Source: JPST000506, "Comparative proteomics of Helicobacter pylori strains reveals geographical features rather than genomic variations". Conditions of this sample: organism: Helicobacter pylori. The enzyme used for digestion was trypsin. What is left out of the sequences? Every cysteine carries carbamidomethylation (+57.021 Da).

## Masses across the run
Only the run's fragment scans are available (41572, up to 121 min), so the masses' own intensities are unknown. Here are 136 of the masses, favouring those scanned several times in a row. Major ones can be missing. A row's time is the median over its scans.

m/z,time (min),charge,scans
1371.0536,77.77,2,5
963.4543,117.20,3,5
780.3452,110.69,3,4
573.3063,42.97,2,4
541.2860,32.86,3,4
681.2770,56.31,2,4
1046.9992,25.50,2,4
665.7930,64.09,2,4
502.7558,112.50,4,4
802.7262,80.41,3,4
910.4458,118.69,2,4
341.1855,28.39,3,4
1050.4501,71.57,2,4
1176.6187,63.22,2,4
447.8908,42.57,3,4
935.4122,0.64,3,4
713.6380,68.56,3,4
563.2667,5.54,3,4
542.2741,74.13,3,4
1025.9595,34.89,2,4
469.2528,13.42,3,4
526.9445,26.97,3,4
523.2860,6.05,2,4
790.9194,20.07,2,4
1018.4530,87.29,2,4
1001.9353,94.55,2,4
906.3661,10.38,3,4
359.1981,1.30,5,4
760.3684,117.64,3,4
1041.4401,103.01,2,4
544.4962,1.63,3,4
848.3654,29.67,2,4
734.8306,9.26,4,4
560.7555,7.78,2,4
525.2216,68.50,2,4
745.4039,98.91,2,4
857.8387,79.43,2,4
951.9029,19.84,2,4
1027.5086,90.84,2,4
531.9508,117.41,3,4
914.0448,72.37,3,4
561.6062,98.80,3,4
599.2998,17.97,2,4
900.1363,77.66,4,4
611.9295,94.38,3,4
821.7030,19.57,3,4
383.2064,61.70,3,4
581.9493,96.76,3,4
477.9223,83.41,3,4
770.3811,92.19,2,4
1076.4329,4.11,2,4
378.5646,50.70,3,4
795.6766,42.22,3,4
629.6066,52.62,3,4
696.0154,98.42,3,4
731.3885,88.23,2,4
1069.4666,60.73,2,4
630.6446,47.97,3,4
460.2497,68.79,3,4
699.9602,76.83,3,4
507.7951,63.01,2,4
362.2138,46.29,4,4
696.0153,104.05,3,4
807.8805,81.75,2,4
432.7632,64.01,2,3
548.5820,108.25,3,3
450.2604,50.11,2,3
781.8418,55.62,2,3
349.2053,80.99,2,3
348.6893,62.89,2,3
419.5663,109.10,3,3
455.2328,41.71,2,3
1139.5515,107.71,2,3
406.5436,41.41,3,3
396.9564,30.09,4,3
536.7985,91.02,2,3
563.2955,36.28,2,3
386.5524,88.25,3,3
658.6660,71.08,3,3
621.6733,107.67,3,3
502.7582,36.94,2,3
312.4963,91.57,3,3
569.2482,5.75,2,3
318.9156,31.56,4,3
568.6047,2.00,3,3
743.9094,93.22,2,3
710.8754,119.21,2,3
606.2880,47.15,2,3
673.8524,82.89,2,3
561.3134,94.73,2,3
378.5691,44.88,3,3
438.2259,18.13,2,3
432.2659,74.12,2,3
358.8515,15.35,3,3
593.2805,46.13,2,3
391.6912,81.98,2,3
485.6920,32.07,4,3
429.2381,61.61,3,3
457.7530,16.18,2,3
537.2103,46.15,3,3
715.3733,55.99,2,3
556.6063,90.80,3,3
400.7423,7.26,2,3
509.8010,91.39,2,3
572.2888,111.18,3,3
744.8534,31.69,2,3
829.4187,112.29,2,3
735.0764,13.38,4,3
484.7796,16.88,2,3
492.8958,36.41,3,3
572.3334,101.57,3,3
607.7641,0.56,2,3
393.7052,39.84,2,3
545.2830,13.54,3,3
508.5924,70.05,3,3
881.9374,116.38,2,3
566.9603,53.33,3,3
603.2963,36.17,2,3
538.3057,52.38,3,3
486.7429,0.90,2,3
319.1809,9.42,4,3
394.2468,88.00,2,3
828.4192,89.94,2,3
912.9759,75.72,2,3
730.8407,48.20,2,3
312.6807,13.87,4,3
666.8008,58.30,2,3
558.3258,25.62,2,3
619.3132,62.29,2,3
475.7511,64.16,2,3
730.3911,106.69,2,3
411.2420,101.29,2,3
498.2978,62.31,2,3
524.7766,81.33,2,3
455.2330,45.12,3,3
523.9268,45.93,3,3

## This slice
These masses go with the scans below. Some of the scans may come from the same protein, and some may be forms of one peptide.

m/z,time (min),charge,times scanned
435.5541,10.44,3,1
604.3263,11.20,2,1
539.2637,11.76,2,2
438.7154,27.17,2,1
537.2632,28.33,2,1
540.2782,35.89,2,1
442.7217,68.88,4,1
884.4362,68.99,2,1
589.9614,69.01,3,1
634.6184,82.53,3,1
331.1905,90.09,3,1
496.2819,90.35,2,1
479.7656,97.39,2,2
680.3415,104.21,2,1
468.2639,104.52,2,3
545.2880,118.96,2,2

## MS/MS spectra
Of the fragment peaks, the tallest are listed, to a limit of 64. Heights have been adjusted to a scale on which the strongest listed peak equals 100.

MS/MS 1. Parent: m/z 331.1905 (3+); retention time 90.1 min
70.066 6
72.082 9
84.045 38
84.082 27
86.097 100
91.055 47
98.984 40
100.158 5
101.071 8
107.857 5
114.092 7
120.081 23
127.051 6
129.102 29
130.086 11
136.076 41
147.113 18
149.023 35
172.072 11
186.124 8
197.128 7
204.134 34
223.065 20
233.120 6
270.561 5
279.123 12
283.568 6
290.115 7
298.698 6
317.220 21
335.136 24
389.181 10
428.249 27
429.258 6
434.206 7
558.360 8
Best hit: GNYVIQLGK
Confidence: confident, 99%
Fragment annotation: 147.113 y1 | 204.134 y2 | 317.220 y3 | 558.360 y5 | 172.072 b2 | 335.136 b3 | 434.206 b4 | 129.102 y1-18 | 130.086 y1-17 | 186.124 y2-18 | 428.249 y4-17 | 72.082 Imm-V | 84.045 Imm-Q-17 | 84.082 Imm-K-17 | 86.097 Imm-L/I | 101.071 Imm-Q | 136.076 Imm-Y

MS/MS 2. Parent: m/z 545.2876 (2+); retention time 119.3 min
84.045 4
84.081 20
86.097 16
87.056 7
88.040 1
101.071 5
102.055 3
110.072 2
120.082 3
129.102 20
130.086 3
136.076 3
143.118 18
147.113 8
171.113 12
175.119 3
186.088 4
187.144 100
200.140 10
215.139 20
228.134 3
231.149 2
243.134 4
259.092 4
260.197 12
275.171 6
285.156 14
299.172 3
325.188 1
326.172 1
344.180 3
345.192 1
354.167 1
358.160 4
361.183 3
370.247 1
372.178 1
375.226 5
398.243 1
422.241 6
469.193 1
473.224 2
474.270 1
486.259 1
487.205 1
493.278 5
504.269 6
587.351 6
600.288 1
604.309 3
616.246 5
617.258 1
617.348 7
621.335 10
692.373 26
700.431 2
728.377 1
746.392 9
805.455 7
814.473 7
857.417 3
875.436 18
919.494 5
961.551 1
Best hit: TLEEIEDLK
Confidence: confident, 99%
Fragment annotation: 147.113 y1 | 260.197 y2 | 375.226 y3 | 504.269 y4 | 617.348 y5 | 746.392 y6 | 875.436 y7 | 215.139 b2 | 344.180 b3 | 473.224 b4 | 129.102 y1-18 | 130.086 y1-17 | 486.259 y4-18 | 728.377 y6-18 | 857.417 y7-18 | 326.172 b3-18 | 187.144 a2 | 243.134 internal-LE | 259.092 internal-EE | 354.167 internal-LEE-18 | 358.160 internal-IED | 372.178 internal-LEE | 487.205 internal-EIED | 84.045 Imm-E-18 | 84.081 Imm-K-17 | 86.097 Imm-L/I | 88.040 Imm-D | 102.055 Imm-E
Looks chimeric with: VANLAQAFGAK, 2+, precursor 545.31. Ions: 171.113 b2 | 275.171 y3 | 285.156 b3 | 398.243 b4 | 422.241 y4 | 493.278 y5 | 621.335 y6 | 692.373 y7 | 805.455 y8 | 919.494 y9

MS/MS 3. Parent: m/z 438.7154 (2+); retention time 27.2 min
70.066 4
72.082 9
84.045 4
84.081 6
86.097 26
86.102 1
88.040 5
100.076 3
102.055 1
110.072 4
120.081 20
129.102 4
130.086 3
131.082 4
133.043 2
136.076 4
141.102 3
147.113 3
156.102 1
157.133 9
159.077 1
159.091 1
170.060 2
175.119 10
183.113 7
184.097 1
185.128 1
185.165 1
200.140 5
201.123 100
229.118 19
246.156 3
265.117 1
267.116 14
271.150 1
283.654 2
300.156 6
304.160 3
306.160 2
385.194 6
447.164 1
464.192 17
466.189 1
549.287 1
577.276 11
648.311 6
Best hit: DLALCER
Confidence: confident, 99%
Fragment annotation: 175.119 y1 | 304.160 y2 | 464.192 y3 | 577.276 y4 | 648.311 y5 | 229.118 b2 | 300.156 b3 | 447.164 y3-17 | 88.040 a1 | 201.123 a2 | 157.133 internal-LA-28 | 185.128 internal-LA | 84.045 Imm-E-18 | 86.097 Imm-L/I | 102.055 Imm-E | 133.043 Imm-C(cam)

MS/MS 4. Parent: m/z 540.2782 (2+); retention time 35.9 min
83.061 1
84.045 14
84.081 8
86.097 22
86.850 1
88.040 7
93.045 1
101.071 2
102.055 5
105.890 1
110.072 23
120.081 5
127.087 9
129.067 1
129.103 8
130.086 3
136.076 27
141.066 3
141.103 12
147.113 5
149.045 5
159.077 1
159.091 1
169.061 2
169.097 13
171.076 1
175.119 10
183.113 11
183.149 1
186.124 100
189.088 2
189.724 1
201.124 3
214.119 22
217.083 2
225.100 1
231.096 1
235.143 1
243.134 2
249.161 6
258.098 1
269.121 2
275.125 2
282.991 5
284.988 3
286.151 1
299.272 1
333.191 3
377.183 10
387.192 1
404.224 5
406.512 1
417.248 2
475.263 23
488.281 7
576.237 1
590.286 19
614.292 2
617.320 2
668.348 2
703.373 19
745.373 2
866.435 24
Best hit: NVYLNATER
Confidence: probable, 95%
Fragment annotation: 175.119 y1 | 590.286 y5 | 703.373 y6 | 866.435 y7 | 214.119 b2 | 377.183 b3 | 286.151 y2-18 | 186.124 a2 | 231.096 internal-TE | 84.045 Imm-E-18 | 86.097 Imm-L/I | 102.055 Imm-E | 136.076 Imm-Y

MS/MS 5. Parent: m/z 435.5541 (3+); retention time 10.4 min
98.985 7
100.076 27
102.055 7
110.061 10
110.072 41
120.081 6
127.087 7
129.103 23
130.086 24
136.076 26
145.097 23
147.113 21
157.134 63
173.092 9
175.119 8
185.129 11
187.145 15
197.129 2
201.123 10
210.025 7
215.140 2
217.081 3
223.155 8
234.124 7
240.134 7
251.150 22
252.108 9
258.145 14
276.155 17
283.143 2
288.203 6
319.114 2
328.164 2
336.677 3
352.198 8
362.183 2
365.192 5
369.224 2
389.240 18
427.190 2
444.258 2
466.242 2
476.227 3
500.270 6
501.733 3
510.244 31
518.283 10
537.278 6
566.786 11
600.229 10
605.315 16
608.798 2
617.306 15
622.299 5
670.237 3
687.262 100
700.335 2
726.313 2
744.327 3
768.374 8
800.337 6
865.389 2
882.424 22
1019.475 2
Best hit: ATLHNYSEIEK
Confidence: confident, 99%
Fragment annotation: 147.113 y1 | 276.155 y2 | 389.240 y3 | 518.283 y4 | 605.315 y5 | 768.374 y6 | 882.424 y7 | 1019.475 y8 | 510.244 y8(2+) | 566.786 y9(2+) | 617.306 y10(2+) | 173.092 b2 | 537.278 b5 | 700.335 b6 | 129.103 y1-18 | 130.086 y1-17 | 258.145 y2-18 | 500.270 y4-18 | 865.389 y7-17 | 501.733 y8-17(2+) | 608.798 y10-17(2+) | 145.097 a2 | 187.145 internal-TL-28 | 197.129 internal-TL-18 | 215.140 internal-TL | 217.081 internal-SE | 223.155 internal-LH-28 | 251.150 internal-LH | 252.108 internal-HN | 352.198 internal-TLH | 365.192 internal-LHN | 466.242 internal-TLHN | 102.055 Imm-E | 110.072 Imm-H | 136.076 Imm-Y

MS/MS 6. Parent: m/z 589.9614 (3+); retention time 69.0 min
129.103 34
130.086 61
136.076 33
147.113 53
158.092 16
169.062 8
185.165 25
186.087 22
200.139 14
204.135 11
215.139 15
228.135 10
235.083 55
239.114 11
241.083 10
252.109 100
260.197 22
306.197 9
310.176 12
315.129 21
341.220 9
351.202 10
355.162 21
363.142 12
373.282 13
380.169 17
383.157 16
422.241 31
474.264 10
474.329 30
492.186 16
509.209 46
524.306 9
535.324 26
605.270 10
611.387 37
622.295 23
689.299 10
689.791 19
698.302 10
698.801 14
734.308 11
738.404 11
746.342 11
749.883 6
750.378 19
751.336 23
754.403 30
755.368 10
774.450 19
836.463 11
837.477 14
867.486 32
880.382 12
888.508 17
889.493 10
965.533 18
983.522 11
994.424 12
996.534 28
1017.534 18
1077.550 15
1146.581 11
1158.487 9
Best hit: NHQEIEENYHTLIK
Confidence: confident, 99%
Fragment annotation: 147.113 y1 | 260.197 y2 | 373.282 y3 | 474.329 y4 | 611.387 y5 | 306.197 y5(2+) | 774.450 y6 | 1017.534 y8 | 1146.581 y9 | 252.109 b2 | 380.169 b3 | 509.209 b4 | 622.295 b5 | 751.336 b6 | 880.382 b7 | 994.424 b8 | 698.302 b11(2+) | 129.103 y1-18 | 130.086 y1-17 | 749.883 y12-18(2+) | 750.378 y12-17(2+) | 235.083 b2-17 | 363.142 b3-17 | 492.186 b4-17 | 605.270 b5-17 | 734.308 b6-17 | 689.299 b11-18(2+) | 689.791 b11-17(2+) | 215.139 internal-TL | 239.114 internal-HT | 136.076 Imm-Y | 698.801 b11(2+) M+1

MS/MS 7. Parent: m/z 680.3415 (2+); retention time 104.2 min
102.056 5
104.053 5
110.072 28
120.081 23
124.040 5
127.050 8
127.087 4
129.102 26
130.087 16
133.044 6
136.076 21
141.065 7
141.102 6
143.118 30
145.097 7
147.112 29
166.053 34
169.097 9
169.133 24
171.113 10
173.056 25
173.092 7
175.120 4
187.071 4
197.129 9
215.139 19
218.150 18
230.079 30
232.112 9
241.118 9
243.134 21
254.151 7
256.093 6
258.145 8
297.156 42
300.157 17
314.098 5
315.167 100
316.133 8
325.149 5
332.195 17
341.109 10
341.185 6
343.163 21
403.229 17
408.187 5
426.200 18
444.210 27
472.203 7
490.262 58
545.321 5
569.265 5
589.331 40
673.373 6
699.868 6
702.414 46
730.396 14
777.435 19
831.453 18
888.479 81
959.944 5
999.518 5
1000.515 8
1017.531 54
Best hit: GN[Deamidated]GLEGELVSANAK
Confidence: confident, 98%
Fragment annotation: 147.112 y1 | 218.150 y2 | 332.195 y3 | 403.229 y4 | 490.262 y5 | 589.331 y6 | 702.414 y7 | 831.453 y8 | 888.479 y9 | 1017.531 y10 | 173.056 b2 | 230.079 b3 | 343.163 b4 | 472.203 b5 | 129.102 y1-18 | 130.087 y1-17 | 315.167 y3-17 | 999.518 y10-18 | 325.149 b4-18 | 444.210 a5 | 143.118 internal-GL-28 | 171.113 internal-GL | 187.071 internal-EG | 215.139 internal-LE-28 | 243.134 internal-LE | 258.145 internal-VSA | 300.157 internal-GLE | 102.056 Imm-E

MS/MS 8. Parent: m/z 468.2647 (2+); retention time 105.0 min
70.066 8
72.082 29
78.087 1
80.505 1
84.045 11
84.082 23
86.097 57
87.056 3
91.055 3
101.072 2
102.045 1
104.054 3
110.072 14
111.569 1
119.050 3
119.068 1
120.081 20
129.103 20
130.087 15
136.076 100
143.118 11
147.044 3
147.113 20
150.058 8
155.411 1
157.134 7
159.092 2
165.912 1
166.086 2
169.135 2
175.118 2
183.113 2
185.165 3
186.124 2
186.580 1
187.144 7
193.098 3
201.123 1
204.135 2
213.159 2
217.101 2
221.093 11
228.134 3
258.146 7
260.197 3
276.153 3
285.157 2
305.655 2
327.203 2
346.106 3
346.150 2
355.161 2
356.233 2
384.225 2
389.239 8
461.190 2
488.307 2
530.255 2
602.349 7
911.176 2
Best hit: YGLNVLEK
Confidence: confident, 99%
Fragment annotation: 147.113 y1 | 276.153 y2 | 389.239 y3 | 488.307 y4 | 602.349 y5 | 221.093 b2 | 129.103 y1-18 | 130.087 y1-17 | 258.146 y2-18 | 530.255 b5-17 | 193.098 a2 | 185.165 internal-VL-28 | 213.159 internal-VL | 228.134 internal-LN | 285.157 internal-GLN | 327.203 internal-LNV | 384.225 internal-GLNV | 72.082 Imm-V | 84.045 Imm-E-18 | 84.082 Imm-K-17 | 86.097 Imm-L/I | 87.056 Imm-N | 136.076 Imm-Y

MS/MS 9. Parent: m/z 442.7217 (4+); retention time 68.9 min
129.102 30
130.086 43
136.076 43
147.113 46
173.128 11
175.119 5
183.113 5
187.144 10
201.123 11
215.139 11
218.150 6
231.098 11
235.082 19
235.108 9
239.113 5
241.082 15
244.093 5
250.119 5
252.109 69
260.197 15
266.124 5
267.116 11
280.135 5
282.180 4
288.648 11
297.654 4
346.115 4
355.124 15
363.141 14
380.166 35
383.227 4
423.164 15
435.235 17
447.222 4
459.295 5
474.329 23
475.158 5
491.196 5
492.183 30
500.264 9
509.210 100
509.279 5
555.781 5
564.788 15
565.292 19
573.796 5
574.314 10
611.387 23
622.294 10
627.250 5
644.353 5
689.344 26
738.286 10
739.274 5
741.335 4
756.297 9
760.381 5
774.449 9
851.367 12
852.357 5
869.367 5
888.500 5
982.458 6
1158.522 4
The same neutral mass as scan 6, at another charge and at about the same time. Recurring here: that scan's b3, b4, b5, y1, y2, y4, y5 and y6.
Best hit: NHQEIEENYHTLIK
Confidence: confident, 99%
Fragment annotation: 147.113 y1 | 260.197 y2 | 187.144 y3(2+) | 474.329 y4 | 611.387 y5 | 774.449 y6 | 888.500 y7 | 573.796 y9(2+) | 252.109 b2 | 380.166 b3 | 509.210 b4 | 622.294 b5 | 129.102 y1-18 | 130.086 y1-17 | 500.264 y8-18(2+) | 564.788 y9-18(2+) | 235.082 b2-17 | 363.141 b3-17 | 491.196 b4-18 | 492.183 b4-17 | 215.139 internal-TL | 239.113 internal-HT | 244.093 internal-EN | 266.124 internal-HQ | 136.076 Imm-Y | 565.292 y9-18(2+) M+1

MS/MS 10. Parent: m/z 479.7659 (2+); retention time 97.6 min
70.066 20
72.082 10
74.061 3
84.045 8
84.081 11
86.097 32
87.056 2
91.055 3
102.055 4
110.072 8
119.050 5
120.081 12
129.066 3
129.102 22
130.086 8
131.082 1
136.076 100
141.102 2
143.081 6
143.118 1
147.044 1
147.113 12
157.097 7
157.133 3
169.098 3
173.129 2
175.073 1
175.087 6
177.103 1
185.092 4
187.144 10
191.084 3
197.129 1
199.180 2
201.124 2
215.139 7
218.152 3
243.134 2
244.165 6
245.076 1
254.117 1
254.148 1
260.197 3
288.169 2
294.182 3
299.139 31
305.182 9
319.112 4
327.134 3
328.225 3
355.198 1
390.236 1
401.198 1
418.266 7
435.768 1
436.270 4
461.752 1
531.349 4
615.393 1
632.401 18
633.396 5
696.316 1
Best hit: YYTLLSAK
Confidence: confident, 99%
Fragment annotation: 147.113 y1 | 218.152 y2 | 305.182 y3 | 418.266 y4 | 531.349 y5 | 632.401 y6 | 327.134 b2 | 129.102 y1-18 | 130.086 y1-17 | 201.124 y2-17 | 299.139 a2 | 187.144 internal-TL-28 | 197.129 internal-TL-18 | 215.139 internal-TL | 328.225 internal-TLL | 74.061 Imm-T | 84.081 Imm-K-17 | 86.097 Imm-L/I | 136.076 Imm-Y

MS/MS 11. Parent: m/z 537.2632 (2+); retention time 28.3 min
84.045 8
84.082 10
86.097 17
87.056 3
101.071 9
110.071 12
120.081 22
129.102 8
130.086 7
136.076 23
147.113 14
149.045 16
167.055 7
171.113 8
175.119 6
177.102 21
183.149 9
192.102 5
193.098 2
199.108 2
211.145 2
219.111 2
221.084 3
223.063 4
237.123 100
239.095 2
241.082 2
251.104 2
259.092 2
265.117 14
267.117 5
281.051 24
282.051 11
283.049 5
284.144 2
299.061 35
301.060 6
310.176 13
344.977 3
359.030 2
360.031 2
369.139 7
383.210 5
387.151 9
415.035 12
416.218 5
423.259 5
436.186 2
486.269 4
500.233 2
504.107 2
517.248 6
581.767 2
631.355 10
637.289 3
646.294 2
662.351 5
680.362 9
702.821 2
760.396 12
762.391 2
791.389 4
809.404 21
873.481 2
Best hit: TYEEQIYK
Confidence: confident, 99%
Fragment annotation: 147.113 y1 | 310.176 y2 | 423.259 y3 | 680.362 y5 | 809.404 y6 | 265.117 b2 | 129.102 y1-18 | 130.086 y1-17 | 662.351 y5-18 | 791.389 y6-18 | 237.123 a2 | 241.082 internal-EE-18 | 259.092 internal-EE | 369.139 internal-EEQ-18 | 387.151 internal-EEQ | 500.233 internal-EEQI | 84.045 Imm-E-18 | 84.082 Imm-K-17 | 86.097 Imm-L/I | 101.071 Imm-Q | 136.076 Imm-Y

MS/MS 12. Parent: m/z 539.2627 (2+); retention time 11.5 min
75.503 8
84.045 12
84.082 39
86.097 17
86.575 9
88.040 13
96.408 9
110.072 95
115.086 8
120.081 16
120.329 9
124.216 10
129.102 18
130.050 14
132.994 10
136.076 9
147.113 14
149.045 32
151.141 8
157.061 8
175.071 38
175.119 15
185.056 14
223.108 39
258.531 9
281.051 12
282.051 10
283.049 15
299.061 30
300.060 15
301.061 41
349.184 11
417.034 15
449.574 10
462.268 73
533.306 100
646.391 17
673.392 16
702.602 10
Best hit: DSDNLALSSR
Confidence: confident, 99%
Fragment annotation: 175.119 y1 | 349.184 y3 | 462.268 y4 | 533.306 y5 | 646.391 y6 | 185.056 b2-18 | 88.040 a1 | 175.071 a2 | 86.097 Imm-L/I

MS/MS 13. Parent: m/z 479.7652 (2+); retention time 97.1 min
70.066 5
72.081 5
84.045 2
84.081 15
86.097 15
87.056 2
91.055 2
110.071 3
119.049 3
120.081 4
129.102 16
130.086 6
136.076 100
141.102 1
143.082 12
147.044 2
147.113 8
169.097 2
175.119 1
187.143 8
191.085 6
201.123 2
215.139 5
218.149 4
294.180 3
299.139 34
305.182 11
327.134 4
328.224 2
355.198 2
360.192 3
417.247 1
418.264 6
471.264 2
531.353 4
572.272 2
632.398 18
Same precursor as scan 10. Recurring here: scan 10's b2, y1, y2, y3, y4, y5 and y6.
Best hit: YYTLLSAK
Confidence: confident, 99%
Fragment annotation: 147.113 y1 | 218.149 y2 | 305.182 y3 | 418.264 y4 | 531.353 y5 | 632.398 y6 | 327.134 b2 | 129.102 y1-18 | 130.086 y1-17 | 201.123 y2-17 | 299.139 a2 | 187.143 internal-TL-28 | 215.139 internal-TL | 328.224 internal-TLL | 84.081 Imm-K-17 | 86.097 Imm-L/I | 136.076 Imm-Y

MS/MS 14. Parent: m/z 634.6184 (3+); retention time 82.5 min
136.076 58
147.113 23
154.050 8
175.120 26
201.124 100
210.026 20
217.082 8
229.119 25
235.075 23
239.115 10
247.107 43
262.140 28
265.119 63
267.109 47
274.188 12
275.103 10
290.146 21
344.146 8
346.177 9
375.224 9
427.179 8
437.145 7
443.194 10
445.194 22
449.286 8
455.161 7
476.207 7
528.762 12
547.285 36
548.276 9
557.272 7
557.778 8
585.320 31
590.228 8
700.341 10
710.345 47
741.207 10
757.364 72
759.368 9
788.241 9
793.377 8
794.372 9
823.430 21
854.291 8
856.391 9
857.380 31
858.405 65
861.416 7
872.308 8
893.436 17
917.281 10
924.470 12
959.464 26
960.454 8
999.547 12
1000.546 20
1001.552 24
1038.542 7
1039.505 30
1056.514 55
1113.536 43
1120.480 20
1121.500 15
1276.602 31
Best hit: no confident match

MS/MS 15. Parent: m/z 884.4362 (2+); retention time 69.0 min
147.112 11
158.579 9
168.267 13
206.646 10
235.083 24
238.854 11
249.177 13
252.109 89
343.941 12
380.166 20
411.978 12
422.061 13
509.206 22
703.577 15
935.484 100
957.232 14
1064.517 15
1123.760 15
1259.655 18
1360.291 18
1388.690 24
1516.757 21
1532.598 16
Same neutral mass as scan 9, in a different charge state and at about the same time. The peaks in common include that scan's b2, b3, b4 and y1.
Best hit: NHQEIEENYHTLIK
Confidence: probable, 90%
Fragment annotation: 147.112 y1 | 1259.655 y10 | 1388.690 y11 | 1516.757 y12 | 252.109 b2 | 380.166 b3 | 509.206 b4 | 235.083 b2-17

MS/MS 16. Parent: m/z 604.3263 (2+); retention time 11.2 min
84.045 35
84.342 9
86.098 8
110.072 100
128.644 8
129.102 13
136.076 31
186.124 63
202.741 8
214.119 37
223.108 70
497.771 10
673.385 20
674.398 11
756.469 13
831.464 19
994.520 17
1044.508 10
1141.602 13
Relative to scan 4, the neutral mass is about 128.10 Da heavier. The peaks in common include that scan's b2. Moved by the same mass: that scan's y6 to 831.464 (y7 here), y7 to 994.520 (y8 here).
Best hit: NVYLNATERK
Confidence: possible, 60%
Competing matches: something else, possible, 40%
Fragment annotation: 831.464 y7 | 994.520 y8 | 497.771 y8(2+) | 214.119 b2 | 129.102 y1-18 | 1044.508 b9-17 | 186.124 a2 | 84.045 Imm-E-18 | 86.098 Imm-L/I | 136.076 Imm-Y

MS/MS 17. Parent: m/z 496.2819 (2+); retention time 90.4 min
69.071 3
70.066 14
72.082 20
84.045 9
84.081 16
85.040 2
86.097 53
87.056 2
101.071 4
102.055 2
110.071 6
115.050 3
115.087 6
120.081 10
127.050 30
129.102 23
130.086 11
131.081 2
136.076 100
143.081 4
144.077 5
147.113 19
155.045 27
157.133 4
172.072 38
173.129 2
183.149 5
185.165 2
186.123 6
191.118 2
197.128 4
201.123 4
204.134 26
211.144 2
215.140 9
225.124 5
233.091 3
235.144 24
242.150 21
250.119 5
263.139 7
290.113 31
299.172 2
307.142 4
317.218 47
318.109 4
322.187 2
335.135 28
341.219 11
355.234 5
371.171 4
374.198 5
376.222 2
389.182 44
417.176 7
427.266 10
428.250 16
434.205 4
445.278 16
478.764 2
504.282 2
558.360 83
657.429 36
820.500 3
The same neutral mass as scan 1, in a different charge state and at about the same time. The peaks in common include that scan's b2, b3, b4, y1, y2, y3 and y5.
Best hit: GNYVIQLGK
Confidence: confident, 99%
Fragment annotation: 147.113 y1 | 204.134 y2 | 317.218 y3 | 445.278 y4 | 558.360 y5 | 657.429 y6 | 820.500 y7 | 172.072 b2 | 335.135 b3 | 434.205 b4 | 129.102 y1-18 | 130.086 y1-17 | 186.123 y2-18 | 427.266 y4-18 | 428.250 y4-17 | 155.045 b2-17 | 318.109 b3-17 | 417.176 b4-17 | 144.077 a2 | 307.142 a3 | 235.144 internal-YV-28 | 242.150 internal-IQ | 263.139 internal-YV | 299.172 internal-QLG | 341.219 internal-VIQ | 355.234 internal-IQL | 376.222 internal-YVI | 504.282 internal-YVIQ | 72.082 Imm-V | 84.045 Imm-Q-17 | 84.081 Imm-K-17 | 86.097 Imm-L/I | 87.056 Imm-N | 101.071 Imm-Q | 136.076 Imm-Y

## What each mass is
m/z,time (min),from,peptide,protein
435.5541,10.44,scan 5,ATLHNYSEIEK,ligA
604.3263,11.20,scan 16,NVYLNATERK (uncertain),"panC, if the peptide is right"
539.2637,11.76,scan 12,DSDNLALSSR,a variant or close relative of panC
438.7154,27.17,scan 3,DLALCER,a variant or close relative of panC
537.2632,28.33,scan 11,TYEEQIYK,tyrS
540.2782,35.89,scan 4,NVYLNATER,panC
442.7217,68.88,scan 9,NHQEIEENYHTLIK,ligA
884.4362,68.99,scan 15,NHQEIEENYHTLIK,ligA
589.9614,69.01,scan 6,NHQEIEENYHTLIK,ligA
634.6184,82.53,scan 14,unassigned,-
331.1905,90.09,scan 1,GNYVIQLGK,tyrS
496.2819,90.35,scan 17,GNYVIQLGK,tyrS
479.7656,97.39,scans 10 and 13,YYTLLSAK,a variant or close relative of tyrS
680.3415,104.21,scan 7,GN[Deamidated]GLEGELVSANAK,ligA
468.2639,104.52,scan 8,YGLNVLEK,ligA
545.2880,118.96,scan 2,TLEEIEDLK,tyrS

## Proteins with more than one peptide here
- Scans 1, 2, 10, 11, 13 and 17: 4 peptides of Tyrosine--tRNA ligase (tyrS, P56417) or of its close relatives.
- Scans 3, 4 and 12: 3 peptides of Pantothenate synthetase (panC, A0AAW9KR35) or of its close relatives. Scan 16 may belong here too.
- Scans 5, 6, 7, 8, 9 and 15: 4 peptides of DNA ligase (ligA, A0A7K1P1I3). These scans cover residues 134-147, 254-267, 348-358 and 520-527 of its 657 residues.